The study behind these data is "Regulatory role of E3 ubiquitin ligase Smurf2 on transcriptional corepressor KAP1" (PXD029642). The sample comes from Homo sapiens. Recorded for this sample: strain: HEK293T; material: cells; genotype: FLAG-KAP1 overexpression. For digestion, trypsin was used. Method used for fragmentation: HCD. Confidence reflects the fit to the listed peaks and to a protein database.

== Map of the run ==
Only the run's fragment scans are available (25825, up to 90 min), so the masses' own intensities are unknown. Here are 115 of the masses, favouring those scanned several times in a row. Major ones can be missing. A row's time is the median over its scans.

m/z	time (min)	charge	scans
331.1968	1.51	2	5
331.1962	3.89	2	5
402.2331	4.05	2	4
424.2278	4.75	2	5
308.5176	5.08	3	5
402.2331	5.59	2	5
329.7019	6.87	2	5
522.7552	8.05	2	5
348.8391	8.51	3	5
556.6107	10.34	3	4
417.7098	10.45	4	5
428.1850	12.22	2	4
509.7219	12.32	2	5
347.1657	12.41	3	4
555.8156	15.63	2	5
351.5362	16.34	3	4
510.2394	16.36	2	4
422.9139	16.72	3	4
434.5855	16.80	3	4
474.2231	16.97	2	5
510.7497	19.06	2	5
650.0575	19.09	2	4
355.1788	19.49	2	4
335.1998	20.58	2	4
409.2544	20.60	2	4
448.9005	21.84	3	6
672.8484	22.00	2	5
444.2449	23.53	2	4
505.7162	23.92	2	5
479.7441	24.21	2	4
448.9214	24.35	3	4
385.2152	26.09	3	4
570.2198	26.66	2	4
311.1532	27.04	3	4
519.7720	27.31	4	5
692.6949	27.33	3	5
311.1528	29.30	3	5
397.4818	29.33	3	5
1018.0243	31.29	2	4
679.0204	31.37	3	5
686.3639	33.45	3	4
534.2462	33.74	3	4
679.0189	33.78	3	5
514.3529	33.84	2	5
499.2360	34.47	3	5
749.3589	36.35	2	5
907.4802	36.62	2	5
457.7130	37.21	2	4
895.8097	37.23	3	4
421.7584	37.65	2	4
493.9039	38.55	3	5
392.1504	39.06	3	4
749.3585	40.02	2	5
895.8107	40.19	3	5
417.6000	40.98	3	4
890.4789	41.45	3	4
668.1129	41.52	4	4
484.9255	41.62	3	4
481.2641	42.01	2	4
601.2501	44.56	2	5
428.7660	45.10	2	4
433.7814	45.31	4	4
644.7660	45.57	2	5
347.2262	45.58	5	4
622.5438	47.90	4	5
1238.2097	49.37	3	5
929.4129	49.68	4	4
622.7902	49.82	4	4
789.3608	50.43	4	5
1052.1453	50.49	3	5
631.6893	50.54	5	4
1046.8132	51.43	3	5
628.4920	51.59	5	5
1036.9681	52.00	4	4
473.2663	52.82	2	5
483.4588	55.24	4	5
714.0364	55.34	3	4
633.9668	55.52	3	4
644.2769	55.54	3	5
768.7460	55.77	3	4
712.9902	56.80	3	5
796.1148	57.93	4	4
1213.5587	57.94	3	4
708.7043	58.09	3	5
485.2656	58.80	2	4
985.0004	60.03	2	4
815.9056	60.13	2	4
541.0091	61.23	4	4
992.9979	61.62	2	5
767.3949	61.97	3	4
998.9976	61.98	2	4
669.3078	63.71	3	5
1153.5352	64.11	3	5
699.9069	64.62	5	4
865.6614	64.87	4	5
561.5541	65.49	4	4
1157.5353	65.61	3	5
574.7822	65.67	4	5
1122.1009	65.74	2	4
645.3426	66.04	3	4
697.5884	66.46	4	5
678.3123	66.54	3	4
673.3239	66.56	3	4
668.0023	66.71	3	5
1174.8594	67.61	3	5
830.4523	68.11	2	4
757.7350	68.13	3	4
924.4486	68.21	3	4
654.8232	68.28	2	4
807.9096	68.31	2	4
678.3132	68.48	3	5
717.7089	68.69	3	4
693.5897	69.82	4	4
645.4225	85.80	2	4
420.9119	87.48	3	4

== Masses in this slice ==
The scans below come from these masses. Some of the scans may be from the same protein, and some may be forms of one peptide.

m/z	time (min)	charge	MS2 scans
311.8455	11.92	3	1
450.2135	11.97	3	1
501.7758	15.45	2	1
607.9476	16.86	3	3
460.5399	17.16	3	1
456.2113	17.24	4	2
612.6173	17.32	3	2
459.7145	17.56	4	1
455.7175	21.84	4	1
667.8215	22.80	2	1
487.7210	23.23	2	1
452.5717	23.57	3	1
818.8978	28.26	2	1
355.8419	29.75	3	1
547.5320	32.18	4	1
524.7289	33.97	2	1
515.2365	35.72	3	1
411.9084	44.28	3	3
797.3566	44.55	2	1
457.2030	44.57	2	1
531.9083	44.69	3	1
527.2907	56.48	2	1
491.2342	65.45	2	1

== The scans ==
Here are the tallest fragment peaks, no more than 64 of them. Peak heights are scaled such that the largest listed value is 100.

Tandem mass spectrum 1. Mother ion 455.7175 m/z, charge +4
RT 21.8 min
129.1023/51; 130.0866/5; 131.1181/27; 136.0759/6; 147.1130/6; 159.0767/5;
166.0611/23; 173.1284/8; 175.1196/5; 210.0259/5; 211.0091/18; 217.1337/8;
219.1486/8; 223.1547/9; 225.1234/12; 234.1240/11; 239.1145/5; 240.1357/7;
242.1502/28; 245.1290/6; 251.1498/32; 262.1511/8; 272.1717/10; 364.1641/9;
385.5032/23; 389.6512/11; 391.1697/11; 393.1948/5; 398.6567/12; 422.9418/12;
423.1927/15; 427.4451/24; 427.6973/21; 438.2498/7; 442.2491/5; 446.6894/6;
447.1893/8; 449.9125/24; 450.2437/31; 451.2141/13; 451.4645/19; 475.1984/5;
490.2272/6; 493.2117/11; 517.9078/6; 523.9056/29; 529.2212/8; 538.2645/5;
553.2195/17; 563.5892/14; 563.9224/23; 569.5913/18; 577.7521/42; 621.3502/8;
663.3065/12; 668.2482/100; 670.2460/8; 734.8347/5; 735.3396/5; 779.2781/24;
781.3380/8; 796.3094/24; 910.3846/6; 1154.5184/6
Assignment: IHTGEKPFEC[Carbamidomethyl]KEC[Carbamidomethyl]GK - 0.80 / LHTGEKPFEC[Carbamidomethyl]KEC[Carbamidomethyl]GK - 0.20
From: Zinc finger protein 620 (ZNF620, Q6ZNG0) (or a close relative)
Assignments, assuming the first: y1-H2O = 129.1023, y9^2 = 577.7521, b2 = 251.1498, y13^3 = 523.9056, y14^4 = 427.4451, y9^3 = 385.5032, y14^4 M+1 = 427.6973, prec-NH3^4 = 451.4645, y14^3 = 569.5913, prec-H2O^4 = 451.2141, y6^2 = 391.1697, y4 = 493.2117, a2 = 223.1547, y3 = 364.1641, y8^2 = 529.2212, y6 = 781.3380, y7-H2O^2 = 446.6894, y7 = 910.3846, y12^3 = 490.2272, y9 = 1154.5184, y1 = 147.1130, y12^2 M+1 = 735.3396, b5 = 538.2645, y1-NH3 = 130.0866, y12^2 = 734.8347, y4-H2O = 475.1984

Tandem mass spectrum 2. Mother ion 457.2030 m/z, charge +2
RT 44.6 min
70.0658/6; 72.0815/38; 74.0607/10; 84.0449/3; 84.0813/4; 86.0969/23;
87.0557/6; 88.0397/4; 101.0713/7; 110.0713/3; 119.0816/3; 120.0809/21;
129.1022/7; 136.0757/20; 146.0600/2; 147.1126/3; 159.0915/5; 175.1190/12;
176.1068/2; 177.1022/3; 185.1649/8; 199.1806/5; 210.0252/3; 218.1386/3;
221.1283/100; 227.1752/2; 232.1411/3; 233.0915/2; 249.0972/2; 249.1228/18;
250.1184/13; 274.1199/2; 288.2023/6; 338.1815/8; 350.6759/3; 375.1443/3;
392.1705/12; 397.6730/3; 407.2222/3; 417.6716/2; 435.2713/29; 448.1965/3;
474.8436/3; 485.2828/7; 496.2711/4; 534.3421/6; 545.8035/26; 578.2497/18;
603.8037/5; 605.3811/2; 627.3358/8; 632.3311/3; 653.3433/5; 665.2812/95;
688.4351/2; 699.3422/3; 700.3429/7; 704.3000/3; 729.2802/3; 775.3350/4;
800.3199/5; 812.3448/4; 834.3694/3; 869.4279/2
Assignment: TFSWC[Carbamidomethyl]GR - 0.99
From: Zinc finger protein 620 (ZNF620, Q6ZNG0)
Assignments: a2 = 221.1283, y5 = 665.2812, F immonium = 120.0809, y4 = 578.2497, b2 = 249.1228, y1 = 175.1190, y3 = 392.1705, a1 = 74.0607, W immonium = 159.0915, y6 = 812.3448, y2 = 232.1411, prec-H2O^2 = 448.1965, y3-NH3 = 375.1443, y6-H2O^2 = 397.6730, int(SW) = 274.1199

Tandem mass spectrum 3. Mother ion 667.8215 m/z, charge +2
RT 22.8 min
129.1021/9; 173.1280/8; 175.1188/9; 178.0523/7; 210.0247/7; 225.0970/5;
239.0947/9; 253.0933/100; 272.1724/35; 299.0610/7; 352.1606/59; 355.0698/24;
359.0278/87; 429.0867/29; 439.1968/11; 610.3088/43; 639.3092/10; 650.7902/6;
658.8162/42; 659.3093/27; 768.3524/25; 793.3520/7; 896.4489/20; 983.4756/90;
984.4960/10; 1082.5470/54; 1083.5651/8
Assignment: DHVSKETESFR - 0.99
From: Zinc finger protein 620 (ZNF620, Q6ZNG0)
Assignments: b2 = 253.0933, y8 = 983.4756, b3 = 352.1606, y9 = 1082.5470, y10^2 = 610.3088, prec-H2O^2 = 658.8162, prec-NH3^2 = 659.3093, y6 = 768.3524, y7 = 896.4489, b4 = 439.1968, y5 = 639.3092, y1 = 175.1188, a2 = 225.0970

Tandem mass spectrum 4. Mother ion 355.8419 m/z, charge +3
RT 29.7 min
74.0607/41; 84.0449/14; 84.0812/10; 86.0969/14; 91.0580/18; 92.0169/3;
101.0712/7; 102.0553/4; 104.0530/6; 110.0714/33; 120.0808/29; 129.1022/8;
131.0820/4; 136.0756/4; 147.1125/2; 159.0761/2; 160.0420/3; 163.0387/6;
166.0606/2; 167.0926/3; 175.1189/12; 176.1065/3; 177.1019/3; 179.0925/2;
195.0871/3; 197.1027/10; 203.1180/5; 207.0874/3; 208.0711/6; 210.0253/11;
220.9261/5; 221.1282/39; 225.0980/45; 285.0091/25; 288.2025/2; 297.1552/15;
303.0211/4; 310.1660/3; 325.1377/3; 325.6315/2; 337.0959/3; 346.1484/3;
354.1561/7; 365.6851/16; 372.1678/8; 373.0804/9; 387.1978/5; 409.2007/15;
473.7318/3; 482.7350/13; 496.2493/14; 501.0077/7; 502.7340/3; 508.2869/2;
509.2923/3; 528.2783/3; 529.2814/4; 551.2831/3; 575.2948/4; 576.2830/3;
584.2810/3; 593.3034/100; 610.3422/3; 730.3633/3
Assignment: TFSHPSSFR - 0.99
From: Zinc finger protein 709 (ZNF709, Q8N972)
Assignments: y5 = 593.3034, int(SH) = 225.0980, a1 = 74.0607, a2 = 221.1282, H immonium = 110.0714, F immonium = 120.0808, y6^2 = 365.6851, y7^2 = 409.2007, y5^2 = 297.1552, y4 = 496.2493, y8^2 = 482.7350, y1 = 175.1189, int(SH-CO) = 197.1027, int(FSH) = 372.1678, int(FSH-H2O) = 354.1561, y5-H2O = 575.2948, int(SH-H2O) = 207.0874, y5-NH3 = 576.2830, y8-H2O^2 = 473.7318, y6 = 730.3633

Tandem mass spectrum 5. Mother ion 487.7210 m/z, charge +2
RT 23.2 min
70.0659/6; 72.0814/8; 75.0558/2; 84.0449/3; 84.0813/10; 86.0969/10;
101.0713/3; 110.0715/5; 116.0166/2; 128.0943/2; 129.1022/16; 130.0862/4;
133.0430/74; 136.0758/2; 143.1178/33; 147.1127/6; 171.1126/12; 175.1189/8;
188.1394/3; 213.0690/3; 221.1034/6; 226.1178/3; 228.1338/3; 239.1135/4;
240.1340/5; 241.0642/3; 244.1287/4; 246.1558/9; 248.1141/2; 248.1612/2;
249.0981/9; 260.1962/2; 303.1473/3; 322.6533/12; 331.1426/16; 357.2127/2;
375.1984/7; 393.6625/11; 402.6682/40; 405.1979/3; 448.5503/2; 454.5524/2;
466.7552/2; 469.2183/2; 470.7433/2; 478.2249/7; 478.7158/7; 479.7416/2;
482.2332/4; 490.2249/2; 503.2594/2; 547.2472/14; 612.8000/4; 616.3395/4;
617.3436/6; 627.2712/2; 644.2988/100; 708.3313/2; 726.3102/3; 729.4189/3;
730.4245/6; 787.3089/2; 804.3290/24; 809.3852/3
Assignment: GIC[Carbamidomethyl]PGDEAR - 0.99
From: Zinc finger protein 620 (ZNF620, Q6ZNG0)
Assignments: y6 = 644.2988, C(cam) immonium = 133.0430, y7^2 = 402.6682, a2 = 143.1178, y7 = 804.3290, b3 = 331.1426, y5 = 547.2472, y6^2 = 322.6533, b2 = 171.1126, y7-H2O^2 = 393.6625, L/I immonium = 86.0969, y2 = 246.1558, y1 = 175.1189, prec-H2O^2 = 478.7158, y3 = 375.1984, P immonium = 70.0659, a3 = 303.1473, E-H2O immonium = 84.0449, y4 = 490.2249, y6-NH3 = 627.2712, y7-NH3 = 787.3089

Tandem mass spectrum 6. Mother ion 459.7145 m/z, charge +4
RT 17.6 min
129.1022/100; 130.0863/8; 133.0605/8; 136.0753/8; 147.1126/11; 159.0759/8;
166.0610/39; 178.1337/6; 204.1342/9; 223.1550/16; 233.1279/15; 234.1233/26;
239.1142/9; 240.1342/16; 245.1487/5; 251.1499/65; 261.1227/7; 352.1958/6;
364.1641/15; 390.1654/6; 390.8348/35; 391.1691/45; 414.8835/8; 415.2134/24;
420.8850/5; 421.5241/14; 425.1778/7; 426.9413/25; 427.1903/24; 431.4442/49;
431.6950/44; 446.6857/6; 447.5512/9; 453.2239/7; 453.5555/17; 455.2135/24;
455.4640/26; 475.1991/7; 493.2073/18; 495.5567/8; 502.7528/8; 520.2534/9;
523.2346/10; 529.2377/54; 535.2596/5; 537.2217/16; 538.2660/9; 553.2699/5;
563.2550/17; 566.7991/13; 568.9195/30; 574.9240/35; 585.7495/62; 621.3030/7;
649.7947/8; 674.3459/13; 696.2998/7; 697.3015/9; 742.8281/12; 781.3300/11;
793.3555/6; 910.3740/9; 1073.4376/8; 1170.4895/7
Assignment: IHTGEKPYEC[Carbamidomethyl]KEC[Carbamidomethyl]GK - 0.50 / LHTGEKPYEC[Carbamidomethyl]KEC[Carbamidomethyl]GK - 0.50
From: Zinc finger protein 620 (ZNF620, Q6ZNG0) (or a close relative)
Assignments, assuming the first: y1-H2O = 129.1022, b2 = 251.1499, y9^2 = 585.7495, y13^3 = 529.2377, y14^4 = 431.4442, y6^2 = 391.1691, y14^4 M+1 = 431.6950, y14^3 = 574.9240, y9^3 = 390.8348, prec-H2O^4 M+1 = 455.4640, prec-H2O^4 = 455.2135, y4 = 493.2073, y8^2 = 537.2217, a2 = 223.1550, y3 = 364.1641, int(PY-CO) = 233.1279, y12^2 = 742.8281, y1 = 147.1126, y6 = 781.3300, y7 = 910.3740, b5 = 538.2660, int(HT) = 239.1142, y2 = 204.1342, b5-H2O = 520.2534, y10^2 = 649.7947, y12^3 = 495.5567, y8 = 1073.4376, int(TG) = 159.0759, y1-NH3 = 130.0863, Y immonium = 136.0753, y4-H2O = 475.1991, y5 = 621.3030, y9 = 1170.4895, int(PY) = 261.1227, int(HTGE) = 425.1778, b3 = 352.1958, int(PYE) = 390.1654, y13^2 = 793.3555, y7-H2O^2 = 446.6857

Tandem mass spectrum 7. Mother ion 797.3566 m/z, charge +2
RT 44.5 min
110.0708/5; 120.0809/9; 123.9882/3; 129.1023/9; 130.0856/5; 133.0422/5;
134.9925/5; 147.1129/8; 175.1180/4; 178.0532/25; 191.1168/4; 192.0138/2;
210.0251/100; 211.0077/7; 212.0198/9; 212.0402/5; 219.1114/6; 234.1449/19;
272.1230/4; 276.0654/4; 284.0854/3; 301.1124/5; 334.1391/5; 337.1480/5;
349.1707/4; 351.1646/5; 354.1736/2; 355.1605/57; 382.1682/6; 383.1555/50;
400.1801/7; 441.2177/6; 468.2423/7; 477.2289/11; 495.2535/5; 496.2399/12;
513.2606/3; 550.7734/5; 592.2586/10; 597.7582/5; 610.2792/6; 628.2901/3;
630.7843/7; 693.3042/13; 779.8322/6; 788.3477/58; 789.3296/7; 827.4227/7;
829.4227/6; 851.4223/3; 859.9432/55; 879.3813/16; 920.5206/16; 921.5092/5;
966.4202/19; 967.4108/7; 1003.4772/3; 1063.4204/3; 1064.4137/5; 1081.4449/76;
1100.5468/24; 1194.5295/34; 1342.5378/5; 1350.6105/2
Assignment: AFDC[Carbamidomethyl]PSSFQIHER - 0.99
From: Zinc finger protein 709 (ZNF709, Q8N972) (or a close relative)
Assignments: prec-H2O^2 = 788.3477, y9 = 1100.5468, F immonium = 120.0809, y10^2 = 630.7843, b2 = 219.1114, y3 = 441.2177, y6 = 829.4227, y9^2 = 550.7734, b3 = 334.1391, C(cam) immonium = 133.0422, H immonium = 110.0708, y1 = 175.1180, a2 = 191.1168, y8 = 1003.4772

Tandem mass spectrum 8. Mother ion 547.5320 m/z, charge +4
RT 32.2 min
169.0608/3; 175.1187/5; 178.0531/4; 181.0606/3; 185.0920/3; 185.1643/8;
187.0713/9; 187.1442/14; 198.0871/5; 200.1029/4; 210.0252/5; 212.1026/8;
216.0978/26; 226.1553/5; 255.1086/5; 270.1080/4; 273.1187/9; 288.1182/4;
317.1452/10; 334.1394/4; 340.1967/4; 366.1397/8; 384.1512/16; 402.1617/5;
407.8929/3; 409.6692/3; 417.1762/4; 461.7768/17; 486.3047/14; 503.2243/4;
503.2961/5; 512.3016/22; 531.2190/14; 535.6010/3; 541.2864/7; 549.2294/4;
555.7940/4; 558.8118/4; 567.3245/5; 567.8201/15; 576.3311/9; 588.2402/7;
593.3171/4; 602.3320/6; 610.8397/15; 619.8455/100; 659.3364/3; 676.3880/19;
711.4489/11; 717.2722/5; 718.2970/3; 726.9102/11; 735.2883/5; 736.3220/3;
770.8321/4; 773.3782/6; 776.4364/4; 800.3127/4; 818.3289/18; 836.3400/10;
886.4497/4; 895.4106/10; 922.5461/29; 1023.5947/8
Assignment: EGSQFGETISQTPNPKPNKK - 0.99
From: Zinc finger protein 709 (ZNF709, Q8N972)
Assignments: y11^2 = 619.8455, y8 = 922.5461, int(SQ) = 216.0978, y9^2 = 512.3016, y12^2 = 676.3880, b8-H2O = 818.3289, y8^2 = 461.7768, b4-H2O = 384.1512, y11-H2O^2 = 610.8397, y10-NH3^2 = 567.8201, y4 = 486.3047, b5-H2O = 531.2190, y13^2 = 726.9102, y6 = 711.4489, b8 = 836.3400, int(SQT) = 317.1452, b2 = 187.0713, y10^2 = 576.3311, int(GSQ) = 273.1187, int(PN) = 212.1026, y9 = 1023.5947, b6-H2O = 588.2402, int(GSQ-H2O) = 255.1086, int(PK) = 226.1553, b4 = 402.1617, b7 = 735.2883, int(SQ-H2O) = 198.0871, y10-H2O^2 = 567.3245, y9-H2O^2 = 503.2961, int(FGE) = 334.1394, b5 = 549.2294, int(NPK) = 340.1967, int(GET-H2O) = 270.1080, int(GET) = 288.1182, b2-H2O = 169.0608

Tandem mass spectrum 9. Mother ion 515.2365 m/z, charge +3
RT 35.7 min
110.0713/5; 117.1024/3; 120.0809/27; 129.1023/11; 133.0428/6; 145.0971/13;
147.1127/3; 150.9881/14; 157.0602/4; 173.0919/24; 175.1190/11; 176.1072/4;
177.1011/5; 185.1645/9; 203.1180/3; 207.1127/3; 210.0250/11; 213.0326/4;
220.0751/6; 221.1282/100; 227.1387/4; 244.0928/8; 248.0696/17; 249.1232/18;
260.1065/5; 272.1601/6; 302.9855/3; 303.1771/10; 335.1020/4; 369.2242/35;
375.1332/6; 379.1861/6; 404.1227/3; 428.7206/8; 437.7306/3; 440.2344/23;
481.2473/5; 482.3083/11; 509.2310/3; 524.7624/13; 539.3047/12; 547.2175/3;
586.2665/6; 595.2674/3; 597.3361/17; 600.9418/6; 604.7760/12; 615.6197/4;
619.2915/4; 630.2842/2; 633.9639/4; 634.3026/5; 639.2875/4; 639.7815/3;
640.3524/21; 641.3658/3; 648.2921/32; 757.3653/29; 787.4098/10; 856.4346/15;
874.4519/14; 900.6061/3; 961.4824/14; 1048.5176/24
Assignment: TFSC[Carbamidomethyl]SSSFTVHQR - 0.99
From: Zinc finger protein 620 (ZNF620, Q6ZNG0)
Assignments: a2 = 221.1282, y11^2 = 648.2921, F immonium = 120.0809, y9 = 1048.5176, y3 = 440.2344, y5 = 640.3524, b2 = 249.1232, int(SC[Carbamidomethyl]) = 248.0696, y7-H2O = 856.4346, y7 = 874.4519, y8 = 961.4824, y9^2 = 524.7624, y10^2 = 604.7760, y4 = 539.3047, y1 = 175.1190, y2 = 303.1771, y7-H2O^2 = 428.7206, int(SC[Carbamidomethyl]-CO) = 220.0751, C(cam) immonium = 133.0428, H immonium = 110.0713, y8^2 = 481.2473, int(SC[Carbamidomethyl]S) = 335.1020, y11-H2O^2 = 639.2875, prec-H2O^3 = 509.2310, y7^2 = 437.7306, y11-NH3^2 = 639.7815

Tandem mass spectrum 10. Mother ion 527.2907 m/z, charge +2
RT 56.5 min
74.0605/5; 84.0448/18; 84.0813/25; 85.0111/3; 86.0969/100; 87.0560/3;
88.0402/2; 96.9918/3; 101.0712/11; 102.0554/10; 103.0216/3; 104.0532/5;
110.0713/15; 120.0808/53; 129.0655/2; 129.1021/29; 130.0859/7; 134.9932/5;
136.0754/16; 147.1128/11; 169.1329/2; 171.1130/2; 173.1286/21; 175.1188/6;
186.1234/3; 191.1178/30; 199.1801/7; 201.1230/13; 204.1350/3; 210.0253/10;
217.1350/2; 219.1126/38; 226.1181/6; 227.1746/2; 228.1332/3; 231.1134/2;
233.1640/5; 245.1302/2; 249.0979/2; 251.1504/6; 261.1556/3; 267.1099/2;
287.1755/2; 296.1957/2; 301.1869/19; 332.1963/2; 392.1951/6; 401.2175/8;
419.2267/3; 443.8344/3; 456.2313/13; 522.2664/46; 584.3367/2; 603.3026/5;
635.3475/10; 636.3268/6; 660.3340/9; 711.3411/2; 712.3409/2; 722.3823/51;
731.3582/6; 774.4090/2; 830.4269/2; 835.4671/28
Assignment: AFISLPSYR - 0.98
From: Zinc finger protein 709 (ZNF709, Q8N972)
Assignments: L/I immonium = 86.0969, F immonium = 120.0808, y6 = 722.3823, y4 = 522.2664, b2 = 219.1126, a2 = 191.1178, y7 = 835.4671, int(IS-CO) = 173.1286, Y immonium = 136.0754, int(IS) = 201.1230, y5 = 635.3475, b4-H2O = 401.2175, y1 = 175.1188, b4 = 419.2267, b3 = 332.1963

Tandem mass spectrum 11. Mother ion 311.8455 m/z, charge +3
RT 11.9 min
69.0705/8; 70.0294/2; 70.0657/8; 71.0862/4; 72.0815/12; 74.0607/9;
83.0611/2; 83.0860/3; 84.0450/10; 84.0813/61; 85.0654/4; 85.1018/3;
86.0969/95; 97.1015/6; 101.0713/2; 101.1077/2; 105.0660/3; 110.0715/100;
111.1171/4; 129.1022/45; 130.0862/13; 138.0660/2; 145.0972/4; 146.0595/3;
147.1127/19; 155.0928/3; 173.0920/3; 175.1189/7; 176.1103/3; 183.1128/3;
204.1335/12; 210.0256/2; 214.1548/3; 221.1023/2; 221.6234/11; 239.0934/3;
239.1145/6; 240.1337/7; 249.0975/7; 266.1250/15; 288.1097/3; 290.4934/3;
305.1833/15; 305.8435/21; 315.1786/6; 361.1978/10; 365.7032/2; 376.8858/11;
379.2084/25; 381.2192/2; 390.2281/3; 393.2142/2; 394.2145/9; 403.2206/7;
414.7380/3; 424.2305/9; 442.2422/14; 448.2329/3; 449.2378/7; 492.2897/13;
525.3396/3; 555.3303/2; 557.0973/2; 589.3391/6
Assignment: HQIIHTGK - 0.99
From: Zinc finger protein 620 (ZNF620, Q6ZNG0) (or a close relative)
Assignments: H immonium = 110.0715, L/I immonium = 86.0969, K-NH3 immonium = 84.0813, y1-H2O = 129.1022, b3 = 379.2084, prec-H2O^3 = 305.8435, y1 = 147.1127, y3 = 305.1833, b2 = 266.1250, y4 = 442.2422, b4 = 492.2897, y1-NH3 = 130.0862, y2 = 204.1335, y4^2 = 221.6234, Q-NH3 immonium = 84.0450, b3-H2O = 361.1978, b7^2 = 394.2145, y1^2 = 74.0607, y4-H2O = 424.2305, b2-NH3 = 249.0975, int(HT) = 239.1145, b5^2 = 315.1786, y7-NH3^2 = 390.2281, int(HT-H2O) = 221.1023, y5 = 555.3303, Q immonium = 101.0713, b6^2 = 365.7032, K immonium = 101.1077

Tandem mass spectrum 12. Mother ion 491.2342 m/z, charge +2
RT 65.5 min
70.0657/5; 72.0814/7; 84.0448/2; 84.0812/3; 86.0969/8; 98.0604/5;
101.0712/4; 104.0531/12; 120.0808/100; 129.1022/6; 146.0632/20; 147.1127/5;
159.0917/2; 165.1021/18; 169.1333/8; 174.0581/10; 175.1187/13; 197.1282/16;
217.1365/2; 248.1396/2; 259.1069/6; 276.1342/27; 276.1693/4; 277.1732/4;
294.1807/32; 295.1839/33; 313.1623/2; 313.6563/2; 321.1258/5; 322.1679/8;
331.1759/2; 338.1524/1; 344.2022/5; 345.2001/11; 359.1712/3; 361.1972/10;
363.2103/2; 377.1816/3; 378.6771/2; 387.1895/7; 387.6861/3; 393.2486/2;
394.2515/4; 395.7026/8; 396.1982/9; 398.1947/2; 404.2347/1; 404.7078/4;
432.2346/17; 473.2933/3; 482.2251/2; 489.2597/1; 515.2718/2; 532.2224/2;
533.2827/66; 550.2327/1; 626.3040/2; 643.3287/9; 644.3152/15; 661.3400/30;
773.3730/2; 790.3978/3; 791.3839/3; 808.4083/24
Assignment: [Acetyl]-MFQTAWR - 0.99
From: Zinc finger protein 620 (ZNF620, Q6ZNG0)
Assignments: F immonium = 120.0808, y4 = 533.2827, y5 = 661.3400, int(FQ) = 276.1342, y6 = 808.4083, a1 = 146.0632, y3 = 432.2346, y5-NH3 = 644.3152, y1 = 175.1187, M immonium = 104.0531, y2 = 361.1972, b1 = 174.0581, y6-NH3^2 = 396.1982, y5-H2O = 643.3287, y6-H2O^2 = 395.7026, y5-H2O^2 = 322.1679, b2 = 321.1258, Q immonium = 101.0712, y6^2 = 404.7078, y6-H2O = 790.3978, y6-NH3 = 791.3839, int(TAW) = 359.1712, int(FQT) = 377.1816, W immonium = 159.0917, Q-NH3 immonium = 84.0448, b4-H2O = 532.2224, y5^2 = 331.1759, prec-H2O^2 = 482.2251, y4-H2O = 515.2718, int(FQ-CO) = 248.1396, b4 = 550.2327

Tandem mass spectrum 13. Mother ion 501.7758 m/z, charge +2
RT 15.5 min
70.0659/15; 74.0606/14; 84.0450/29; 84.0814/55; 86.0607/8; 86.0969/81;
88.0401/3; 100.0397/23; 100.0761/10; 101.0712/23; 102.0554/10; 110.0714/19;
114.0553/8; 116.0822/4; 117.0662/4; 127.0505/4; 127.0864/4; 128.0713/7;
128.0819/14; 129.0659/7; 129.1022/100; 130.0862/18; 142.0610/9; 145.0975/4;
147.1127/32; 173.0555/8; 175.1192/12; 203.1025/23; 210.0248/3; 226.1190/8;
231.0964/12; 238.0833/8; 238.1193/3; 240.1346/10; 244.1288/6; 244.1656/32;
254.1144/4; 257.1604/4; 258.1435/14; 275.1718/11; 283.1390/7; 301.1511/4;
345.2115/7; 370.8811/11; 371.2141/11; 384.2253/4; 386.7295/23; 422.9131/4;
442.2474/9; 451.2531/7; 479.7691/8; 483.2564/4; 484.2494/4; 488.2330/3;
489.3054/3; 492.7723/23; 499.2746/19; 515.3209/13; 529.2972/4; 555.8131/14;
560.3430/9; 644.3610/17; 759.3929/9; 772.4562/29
Assignment: TEKEGLTPK - 0.99
From: Zinc finger protein 620 (ZNF620, Q6ZNG0)
Assignments: y1-H2O = 129.1022, L/I immonium = 86.0969, K-NH3 immonium = 84.0814, y1 = 147.1127, y2 = 244.1656, y7 = 772.4562, E-H2O immonium = 84.0450, a2 = 203.1025, y7^2 = 386.7295, prec-H2O^2 = 492.7723, y1-NH3 = 130.0862, y6 = 644.3610, P immonium = 70.0659, a1 = 74.0606, int(EK) = 258.1435, y5 = 515.3209, b2 = 231.0964, E immonium = 102.0554, int(EK-H2O) = 240.1346, y8-H2O^2 = 442.2474, b7 = 759.3929, y8^2 = 451.2531, y3 = 345.2115, b4 = 488.2330

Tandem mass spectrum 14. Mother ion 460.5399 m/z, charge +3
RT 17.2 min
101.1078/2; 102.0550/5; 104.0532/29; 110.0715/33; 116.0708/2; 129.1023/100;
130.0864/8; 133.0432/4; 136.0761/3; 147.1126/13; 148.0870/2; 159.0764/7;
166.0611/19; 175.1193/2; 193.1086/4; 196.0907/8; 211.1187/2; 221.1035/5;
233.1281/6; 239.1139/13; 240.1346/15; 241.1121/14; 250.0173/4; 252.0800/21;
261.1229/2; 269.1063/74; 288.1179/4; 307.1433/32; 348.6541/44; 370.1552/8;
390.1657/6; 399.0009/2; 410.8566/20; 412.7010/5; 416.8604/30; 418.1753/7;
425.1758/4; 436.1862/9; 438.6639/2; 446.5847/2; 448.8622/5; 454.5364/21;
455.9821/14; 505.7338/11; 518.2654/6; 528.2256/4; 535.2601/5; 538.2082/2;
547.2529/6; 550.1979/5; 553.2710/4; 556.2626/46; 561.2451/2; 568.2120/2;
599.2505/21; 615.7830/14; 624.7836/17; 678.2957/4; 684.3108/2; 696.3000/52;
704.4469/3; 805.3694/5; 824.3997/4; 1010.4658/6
Assignment: MHTGEKPYEC[Carbamidomethyl]K - 0.99
From: Zinc finger protein 620 (ZNF620, Q6ZNG0) (or a close relative)
Assignments: y1-H2O = 129.1023, b2 = 269.1063, y5 = 696.3000, y9^2 = 556.2626, y5^2 = 348.6541, H immonium = 110.0715, y2 = 307.1433, y10^3 = 416.8604, M immonium = 104.0532, prec-H2O^3 = 454.5364, y4 = 599.2505, y10^2 = 624.7836, a2 = 241.1121, y10-H2O^2 = 615.7830, y1 = 147.1126, int(HT) = 239.1139, y8^2 = 505.7338, y3 = 436.1862, y1-NH3 = 130.0864, b3 = 370.1552, y3-H2O = 418.1753, int(TG) = 159.0764, y9-H2O^2 = 547.2529, int(PY-CO) = 233.1281, y8 = 1010.4658, int(PYE) = 390.1657, E immonium = 102.0550, y6^2 = 412.7010, int(HT-H2O) = 221.1035, int(PYEC[Carbamidomethyl]) = 550.1979, C(cam) immonium = 133.0432, int(HTGE) = 425.1758, y6 = 824.3997, y5-H2O = 678.2957, int(TGE) = 288.1179, Y immonium = 136.0761, int(PY) = 261.1229, K immonium = 101.1078, int(HT-CO) = 211.1187, b6 = 684.3108, b5-H2O = 538.2082

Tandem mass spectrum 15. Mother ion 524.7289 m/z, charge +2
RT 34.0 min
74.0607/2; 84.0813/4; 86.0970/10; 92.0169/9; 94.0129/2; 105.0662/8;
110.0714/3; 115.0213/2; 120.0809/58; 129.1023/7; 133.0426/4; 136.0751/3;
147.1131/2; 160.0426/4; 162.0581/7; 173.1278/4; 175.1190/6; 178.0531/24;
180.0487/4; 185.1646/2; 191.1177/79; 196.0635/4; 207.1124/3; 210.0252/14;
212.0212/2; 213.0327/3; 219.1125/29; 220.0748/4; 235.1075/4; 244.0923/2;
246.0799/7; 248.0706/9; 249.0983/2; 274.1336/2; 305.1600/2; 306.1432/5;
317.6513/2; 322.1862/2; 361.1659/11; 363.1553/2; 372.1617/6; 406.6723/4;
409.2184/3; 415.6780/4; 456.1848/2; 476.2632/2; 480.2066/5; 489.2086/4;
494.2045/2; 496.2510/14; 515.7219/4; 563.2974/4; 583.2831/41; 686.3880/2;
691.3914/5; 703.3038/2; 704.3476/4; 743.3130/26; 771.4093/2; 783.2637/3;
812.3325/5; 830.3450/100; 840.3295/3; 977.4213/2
Assignment: AFSC[Carbamidomethyl]SSSFR - 0.99
From: Zinc finger protein 709 (ZNF709, Q8N972) (or a close relative)
Assignments: y7 = 830.3450, a2 = 191.1177, F immonium = 120.0809, y5 = 583.2831, b2 = 219.1125, y6 = 743.3130, y4 = 496.2510, int(SC[Carbamidomethyl]) = 248.0706, y1 = 175.1190, y6^2 = 372.1617, b3 = 306.1432, y8-H2O^2 = 480.2066, y7-H2O = 812.3325, prec-H2O^2 = 515.7219, y7-H2O^2 = 406.6723, y8^2 = 489.2086, int(SC[Carbamidomethyl]-CO) = 220.0748, C(cam) immonium = 133.0426, y7^2 = 415.6780, int(FS) = 235.1075, y3 = 409.2184, int(FS-CO) = 207.1124, y2-NH3 = 305.1600, y8 = 977.4213, y6-H2O^2 = 363.1553, y2 = 322.1862

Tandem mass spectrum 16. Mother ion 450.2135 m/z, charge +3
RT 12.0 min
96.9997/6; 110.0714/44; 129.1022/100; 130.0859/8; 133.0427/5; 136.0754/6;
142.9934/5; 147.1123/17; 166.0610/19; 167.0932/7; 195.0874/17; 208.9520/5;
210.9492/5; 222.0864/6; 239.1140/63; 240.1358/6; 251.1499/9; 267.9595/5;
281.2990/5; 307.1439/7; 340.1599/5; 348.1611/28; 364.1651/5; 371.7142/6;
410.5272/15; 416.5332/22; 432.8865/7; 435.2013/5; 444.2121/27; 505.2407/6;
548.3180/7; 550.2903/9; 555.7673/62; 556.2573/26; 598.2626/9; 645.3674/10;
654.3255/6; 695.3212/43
Assignment: THTGEKPYQC[Carbamidomethyl]K - 0.99
From: Zinc finger protein 709 (ZNF709, Q8N972) (or a close relative)
Assignments: y1-H2O = 129.1022, b2 = 239.1140, y9^2 = 555.7673, H immonium = 110.0714, y5 = 695.3212, y5^2 = 348.1611, prec-H2O^3 = 444.2121, y10^3 = 416.5332, y1 = 147.1123, y4 = 598.2626, y1-NH3 = 130.0859, y2 = 307.1439, Y immonium = 136.0754, y8^2 = 505.2407, b6 = 654.3255, y3 = 435.2013, C(cam) immonium = 133.0427, b3 = 340.1599

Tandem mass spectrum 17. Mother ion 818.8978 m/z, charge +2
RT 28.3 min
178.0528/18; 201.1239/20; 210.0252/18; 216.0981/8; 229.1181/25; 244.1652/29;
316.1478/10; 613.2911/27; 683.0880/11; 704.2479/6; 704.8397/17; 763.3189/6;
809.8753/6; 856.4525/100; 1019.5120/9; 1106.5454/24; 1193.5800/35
Assignment: DLSQSSYPGDNTKPK - 0.99
From: Zinc finger protein 543 (ZNF543, Q08ER8)
Assignments: y8 = 856.4525, y11 = 1193.5800, y2 = 244.1652, int(PGDNTK) = 613.2911, b2 = 229.1181, y10 = 1106.5454, a2 = 201.1239, y13^2 = 704.8397, b3 = 316.1478, y9 = 1019.5120, int(SQ) = 216.0981, b7-H2O = 763.3189

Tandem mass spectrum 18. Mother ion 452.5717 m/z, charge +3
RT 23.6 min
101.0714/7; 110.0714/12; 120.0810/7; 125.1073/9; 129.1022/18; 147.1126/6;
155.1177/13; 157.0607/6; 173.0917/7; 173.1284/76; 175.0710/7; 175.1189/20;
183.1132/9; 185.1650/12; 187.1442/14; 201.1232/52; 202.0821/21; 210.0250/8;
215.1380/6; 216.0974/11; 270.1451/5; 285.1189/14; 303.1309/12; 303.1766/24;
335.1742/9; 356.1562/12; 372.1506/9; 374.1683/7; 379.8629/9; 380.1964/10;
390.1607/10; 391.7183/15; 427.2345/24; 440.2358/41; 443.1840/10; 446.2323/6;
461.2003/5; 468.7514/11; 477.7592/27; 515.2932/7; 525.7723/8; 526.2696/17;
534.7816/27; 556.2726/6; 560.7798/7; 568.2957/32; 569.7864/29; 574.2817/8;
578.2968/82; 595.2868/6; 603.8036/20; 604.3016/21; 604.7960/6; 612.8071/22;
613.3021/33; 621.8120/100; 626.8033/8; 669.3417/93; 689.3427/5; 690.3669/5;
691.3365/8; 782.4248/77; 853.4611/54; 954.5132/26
Assignment: LSSNTALTQHQR - 0.99
From: Zinc finger protein 620 (ZNF620, Q6ZNG0) (or a close relative)
Assignments: y11^2 = 621.8120, y5 = 669.3417, y10^2 = 578.2968, y6 = 782.4248, a2 = 173.1284, y7 = 853.4611, b2 = 201.1232, y3 = 440.2358, y11-NH3^2 = 613.3021, y4 = 568.2957, y10-NH3^2 = 569.7864, y9^2 = 534.7816, y8^2 = 477.7592, y8 = 954.5132, y2 = 303.1766, y7^2 = 427.2345, y11-H2O^2 = 612.8071, int(SN) = 202.0821, y1 = 175.1189, y9-NH3^2 = 526.2696, y6^2 = 391.7183, int(SNT-H2O) = 285.1189, int(LT-CO) = 187.1442, int(SNT) = 303.1309, H immonium = 110.0714, y8-H2O^2 = 468.7514, int(NT) = 216.0974, int(SSNT) = 390.1607, b2-H2O = 183.1132, y5^2 = 335.1742, y9-H2O^2 = 525.7723, b6 = 574.2817, int(SS) = 175.0710, int(TA) = 173.0917, Q immonium = 101.0714, int(SNTA) = 374.1683, b6-H2O = 556.2726, int(SS-H2O) = 157.0607, int(LT) = 215.1380, b3-H2O = 270.1451

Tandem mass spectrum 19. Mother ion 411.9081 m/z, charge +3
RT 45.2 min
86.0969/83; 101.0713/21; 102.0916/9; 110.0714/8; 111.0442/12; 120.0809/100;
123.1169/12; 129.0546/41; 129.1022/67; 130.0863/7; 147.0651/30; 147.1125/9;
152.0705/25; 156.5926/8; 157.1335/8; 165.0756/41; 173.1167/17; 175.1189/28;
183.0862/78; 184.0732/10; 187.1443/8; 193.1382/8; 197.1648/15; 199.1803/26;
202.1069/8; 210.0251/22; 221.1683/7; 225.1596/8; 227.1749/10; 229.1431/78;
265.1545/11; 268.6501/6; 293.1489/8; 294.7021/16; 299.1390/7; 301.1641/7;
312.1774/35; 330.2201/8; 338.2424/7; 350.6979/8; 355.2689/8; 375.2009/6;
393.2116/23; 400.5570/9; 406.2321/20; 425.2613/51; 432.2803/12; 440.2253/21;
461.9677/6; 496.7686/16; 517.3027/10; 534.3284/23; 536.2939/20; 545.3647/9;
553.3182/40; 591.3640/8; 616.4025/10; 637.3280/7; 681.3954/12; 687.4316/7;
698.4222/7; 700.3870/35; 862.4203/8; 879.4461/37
Assignment: KLLELDS[Formyl]FLK - 0.85
From: Proteasome activator complex subunit 3 (PSME3, P61289)
Assignments: F immonium = 120.0809, L/I immonium = 86.0969, y1-H2O = 129.1022, y9^2 = 553.3182, y7 = 879.4461, y7^2 = 440.2253, prec-NH3^3 = 406.2321, y8^2 = 496.7686, y1 = 147.1125, y7-NH3 = 862.4203, b2-NH3 = 225.1596, b3 = 355.2689, y5 = 637.3280, b3-NH3 = 338.2424, y1-NH3 = 130.0863

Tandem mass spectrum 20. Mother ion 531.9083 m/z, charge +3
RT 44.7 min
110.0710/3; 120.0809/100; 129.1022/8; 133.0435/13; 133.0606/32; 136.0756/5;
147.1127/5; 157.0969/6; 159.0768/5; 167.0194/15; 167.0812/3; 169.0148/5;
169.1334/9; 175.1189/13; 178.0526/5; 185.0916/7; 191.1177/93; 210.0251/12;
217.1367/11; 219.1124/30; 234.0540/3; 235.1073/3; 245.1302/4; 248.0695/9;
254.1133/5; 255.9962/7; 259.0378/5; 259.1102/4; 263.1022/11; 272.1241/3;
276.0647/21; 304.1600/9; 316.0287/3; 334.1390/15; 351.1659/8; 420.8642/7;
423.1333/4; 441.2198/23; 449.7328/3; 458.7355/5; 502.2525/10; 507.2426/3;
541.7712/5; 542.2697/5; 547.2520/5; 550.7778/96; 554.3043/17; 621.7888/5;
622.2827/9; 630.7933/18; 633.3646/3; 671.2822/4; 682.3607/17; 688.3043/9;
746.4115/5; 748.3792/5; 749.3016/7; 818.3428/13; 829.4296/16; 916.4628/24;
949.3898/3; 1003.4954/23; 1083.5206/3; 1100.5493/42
The same neutral mass as scan 7, in a different charge state and at about the same time. The peaks in common include that scan's b3, y1, y3, y6, y8, y9, y9^2 and y10^2.
Assignment: AFDC[Carbamidomethyl]PSSFQIHER - 0.99
From: Zinc finger protein 709 (ZNF709, Q8N972) (or a close relative)
Assignments: F immonium = 120.0809, y9^2 = 550.7778, a2 = 191.1177, y9 = 1100.5493, b2 = 219.1124, y7 = 916.4628, y3 = 441.2198, y8 = 1003.4954, int(DC[Carbamidomethyl]) = 276.0647, y10^2 = 630.7933, y4 = 554.3043, y5 = 682.3607, y6 = 829.4296, b3 = 334.1390, y1 = 175.1189, C(cam) immonium = 133.0435, int(FD) = 263.1022, y8^2 = 502.2525, y11^2 = 688.3043, int(DC[Carbamidomethyl]-CO) = 248.0695, y10-NH3^2 = 622.2827, y2 = 304.1600, int(PS) = 185.0916, y10^3 = 420.8642, int(PS-CO) = 157.0969, int(PSS-H2O) = 254.1133, y10-H2O^2 = 621.7888, y9-NH3^2 = 542.2697, y7^2 = 458.7355, y9-H2O^2 = 541.7712, int(PSSFQ) = 547.2520, int(FDC[Carbamidomethyl]) = 423.1333, H immonium = 110.0710, y7-H2O^2 = 449.7328, int(PS-H2O) = 167.0812, int(PSS) = 272.1241, int(SF) = 235.1073, y9-NH3 = 1083.5206

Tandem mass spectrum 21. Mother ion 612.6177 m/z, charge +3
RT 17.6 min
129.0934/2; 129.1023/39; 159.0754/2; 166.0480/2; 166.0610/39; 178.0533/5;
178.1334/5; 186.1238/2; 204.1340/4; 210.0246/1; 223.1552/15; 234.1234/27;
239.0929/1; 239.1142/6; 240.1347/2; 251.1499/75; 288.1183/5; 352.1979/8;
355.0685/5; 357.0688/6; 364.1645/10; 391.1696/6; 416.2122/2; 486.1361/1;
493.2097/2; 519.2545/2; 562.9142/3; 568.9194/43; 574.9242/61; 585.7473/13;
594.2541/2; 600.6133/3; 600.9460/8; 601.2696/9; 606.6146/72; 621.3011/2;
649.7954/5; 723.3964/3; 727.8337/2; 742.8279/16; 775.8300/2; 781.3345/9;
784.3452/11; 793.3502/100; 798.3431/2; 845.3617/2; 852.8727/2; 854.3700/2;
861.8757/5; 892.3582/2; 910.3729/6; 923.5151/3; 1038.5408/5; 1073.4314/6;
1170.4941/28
Assignment: IHTGEKPYEC[Carbamidomethyl]KEC[Carbamidomethyl]GK - 0.50 / LHTGEKPYEC[Carbamidomethyl]KEC[Carbamidomethyl]GK - 0.50
From: Zinc finger protein 620 (ZNF620, Q6ZNG0) (or a close relative)
Assignments, assuming the first: y13^2 = 793.3502, b2 = 251.1499, prec-H2O^3 = 606.6146, y14^3 = 574.9242, y1-H2O = 129.1023, y9 = 1170.4941, y12^2 = 742.8279, a2 = 223.1552, y9^2 = 585.7473, y13-H2O^2 = 784.3452, y3 = 364.1645, y6 = 781.3345, b3 = 352.1979, y6^2 = 391.1696, int(HT) = 239.1142, y8 = 1073.4314, y7 = 910.3729, y14^2 = 861.8757, int(TGE) = 288.1183, y10^2 = 649.7954, y2 = 204.1340, int(TG) = 159.0754, int(TGEK) = 416.2122, b12-H2O^2 = 727.8337, y14-H2O^2 = 852.8727, y5 = 621.3011, y4 = 493.2097, y7-H2O = 892.3582, b14^2 = 845.3617, y2-H2O = 186.1238, b9-H2O^2 = 519.2545

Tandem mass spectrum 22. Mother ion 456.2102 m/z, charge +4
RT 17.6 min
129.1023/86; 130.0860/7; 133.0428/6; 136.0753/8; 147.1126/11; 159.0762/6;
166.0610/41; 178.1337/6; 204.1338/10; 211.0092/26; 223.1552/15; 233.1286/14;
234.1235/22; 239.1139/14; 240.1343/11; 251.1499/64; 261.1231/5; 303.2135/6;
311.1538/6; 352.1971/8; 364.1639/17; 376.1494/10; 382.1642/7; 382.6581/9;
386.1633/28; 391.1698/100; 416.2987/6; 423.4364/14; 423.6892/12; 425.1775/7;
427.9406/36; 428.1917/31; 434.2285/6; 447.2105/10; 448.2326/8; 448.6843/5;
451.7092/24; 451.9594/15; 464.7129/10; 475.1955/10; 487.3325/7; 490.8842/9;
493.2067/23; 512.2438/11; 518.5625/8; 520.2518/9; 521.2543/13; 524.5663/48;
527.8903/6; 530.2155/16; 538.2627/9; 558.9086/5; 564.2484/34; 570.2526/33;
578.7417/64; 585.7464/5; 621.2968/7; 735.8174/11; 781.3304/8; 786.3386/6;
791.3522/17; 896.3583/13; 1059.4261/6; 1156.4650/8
Assignment: IHTGEKPYDC[Carbamidomethyl]KEC[Carbamidomethyl]GK - 0.99
From: Zinc finger protein 709 (ZNF709, Q8N972) (or a close relative)
Assignments: y6^2 = 391.1698, y1-H2O = 129.1023, y9^2 = 578.7417, b2 = 251.1499, y13^3 = 524.5663, y14^4 = 427.9406, y14^3 = 570.2526, y14^4 M+1 = 428.1917, y9^3 = 386.1633, prec-H2O^4 = 451.7092, y4 = 493.2067, y3 = 364.1639, y8^2 = 530.2155, a2 = 223.1552, prec-NH3^4 = 451.9594, int(HT) = 239.1139, int(PY-CO) = 233.1286, b9^2 = 521.2543, y7 = 896.3583, y1 = 147.1126, b9-H2O^2 = 512.2438, y12^2 = 735.8174, int(PYD) = 376.1494, y4-H2O = 475.1955, y2 = 204.1338, b5 = 538.2627, y6-NH3^2 = 382.6581, y12^3 = 490.8842, b5-H2O = 520.2518, b3 = 352.1971, y6 = 781.3304, y9 = 1156.4650, Y immonium = 136.0753, y6-H2O^2 = 382.1642, y5 = 621.2968, int(HTGE) = 425.1775, y1-NH3 = 130.0860, C(cam) immonium = 133.0428, y13^2 = 786.3386, y8 = 1059.4261, int(TG) = 159.0762, y5^2 = 311.1538, int(PY) = 261.1231, y7^2 = 448.6843

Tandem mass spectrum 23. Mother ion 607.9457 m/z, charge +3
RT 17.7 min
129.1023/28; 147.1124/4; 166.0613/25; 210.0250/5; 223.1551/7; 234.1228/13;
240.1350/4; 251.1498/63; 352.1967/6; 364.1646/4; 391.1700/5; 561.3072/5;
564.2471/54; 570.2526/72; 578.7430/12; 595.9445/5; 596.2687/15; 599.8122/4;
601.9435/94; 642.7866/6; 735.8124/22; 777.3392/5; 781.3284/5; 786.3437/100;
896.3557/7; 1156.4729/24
The same neutral mass as scan 22, at another charge and at about the same time. The peaks in common include that scan's y6, y6^2, y7, y9, y9^2, y12^2, y13^2 and y14^3.
Assignment: IHTGEKPYDC[Carbamidomethyl]KEC[Carbamidomethyl]GK - 0.95
From: Zinc finger protein 709 (ZNF709, Q8N972) (or a close relative)
Assignments: y13^2 = 786.3437, prec-H2O^3 = 601.9435, y14^3 = 570.2526, b2 = 251.1498, y1-H2O = 129.1023, y9 = 1156.4729, y12^2 = 735.8124, y9^2 = 578.7430, a2 = 223.1551, y7 = 896.3557, b3 = 352.1967, y10^2 = 642.7866, y13-H2O^2 = 777.3392, y6^2 = 391.1700, y6 = 781.3284, y1 = 147.1124, y3 = 364.1646

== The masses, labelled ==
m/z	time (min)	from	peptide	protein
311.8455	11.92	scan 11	HQIIHTGK	ZNF620 (or a close relative)
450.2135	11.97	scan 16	THTGEKPYQC[Carbamidomethyl]K	ZNF709 (or a close relative)
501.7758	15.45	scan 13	TEKEGLTPK	ZNF620
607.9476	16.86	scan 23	IHTGEKPYDC[Carbamidomethyl]KEC[Carbamidomethyl]GK	ZNF709 (or a close relative)
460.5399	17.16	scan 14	MHTGEKPYEC[Carbamidomethyl]K	ZNF620 (or a close relative)
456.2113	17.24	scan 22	IHTGEKPYDC[Carbamidomethyl]KEC[Carbamidomethyl]GK	ZNF709 (or a close relative)
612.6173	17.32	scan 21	IHTGEKPYEC[Carbamidomethyl]KEC[Carbamidomethyl]GK (I or L uncertain)	ZNF620 (or a close relative)
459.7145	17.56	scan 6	IHTGEKPYEC[Carbamidomethyl]KEC[Carbamidomethyl]GK (I or L uncertain)	ZNF620 (or a close relative)
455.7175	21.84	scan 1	IHTGEKPFEC[Carbamidomethyl]KEC[Carbamidomethyl]GK (I or L uncertain)	ZNF620 (or a close relative)
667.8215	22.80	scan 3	DHVSKETESFR	ZNF620
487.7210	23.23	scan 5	GIC[Carbamidomethyl]PGDEAR	ZNF620
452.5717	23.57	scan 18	LSSNTALTQHQR	ZNF620 (or a close relative)
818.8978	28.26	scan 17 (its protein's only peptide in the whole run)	DLSQSSYPGDNTKPK	ZNF543 (rests on one peptide)
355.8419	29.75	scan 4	TFSHPSSFR	ZNF709
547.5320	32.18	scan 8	EGSQFGETISQTPNPKPNKK	ZNF709
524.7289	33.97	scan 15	AFSC[Carbamidomethyl]SSSFR	ZNF709 (or a close relative)
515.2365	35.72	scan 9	TFSC[Carbamidomethyl]SSSFTVHQR	ZNF620
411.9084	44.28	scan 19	KLLELDS[Formyl]FLK	PSME3
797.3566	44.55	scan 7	AFDC[Carbamidomethyl]PSSFQIHER	ZNF709 (or a close relative)
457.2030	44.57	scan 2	TFSWC[Carbamidomethyl]GR	ZNF620
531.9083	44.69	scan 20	AFDC[Carbamidomethyl]PSSFQIHER	ZNF709 (or a close relative)
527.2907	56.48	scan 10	AFISLPSYR	ZNF709
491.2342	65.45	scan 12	[Acetyl]-MFQTAWR	ZNF620

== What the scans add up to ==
- Scans 1, 2, 3, 5, 6, 9, 11, 12, 13, 14, 18 and 21: 11 peptides of Zinc finger protein 620 (ZNF620, Q6ZNG0). These scans cover residues 1-7, 85-113, 242-249, 273-287, 316-339, 345-371 and 400-406 of its 422 residues. 5 of the peptides could also come from a close relative.
- Scans 4, 7, 8, 10, 15, 16, 20, 22 and 23: 7 peptides of Zinc finger protein 709 (ZNF709, Q8N972). These scans cover residues 75-94, 232-240, 273-283, 329-352, 372-384 and 400-408 of its 641 residues. 4 of the peptides could also come from a close relative.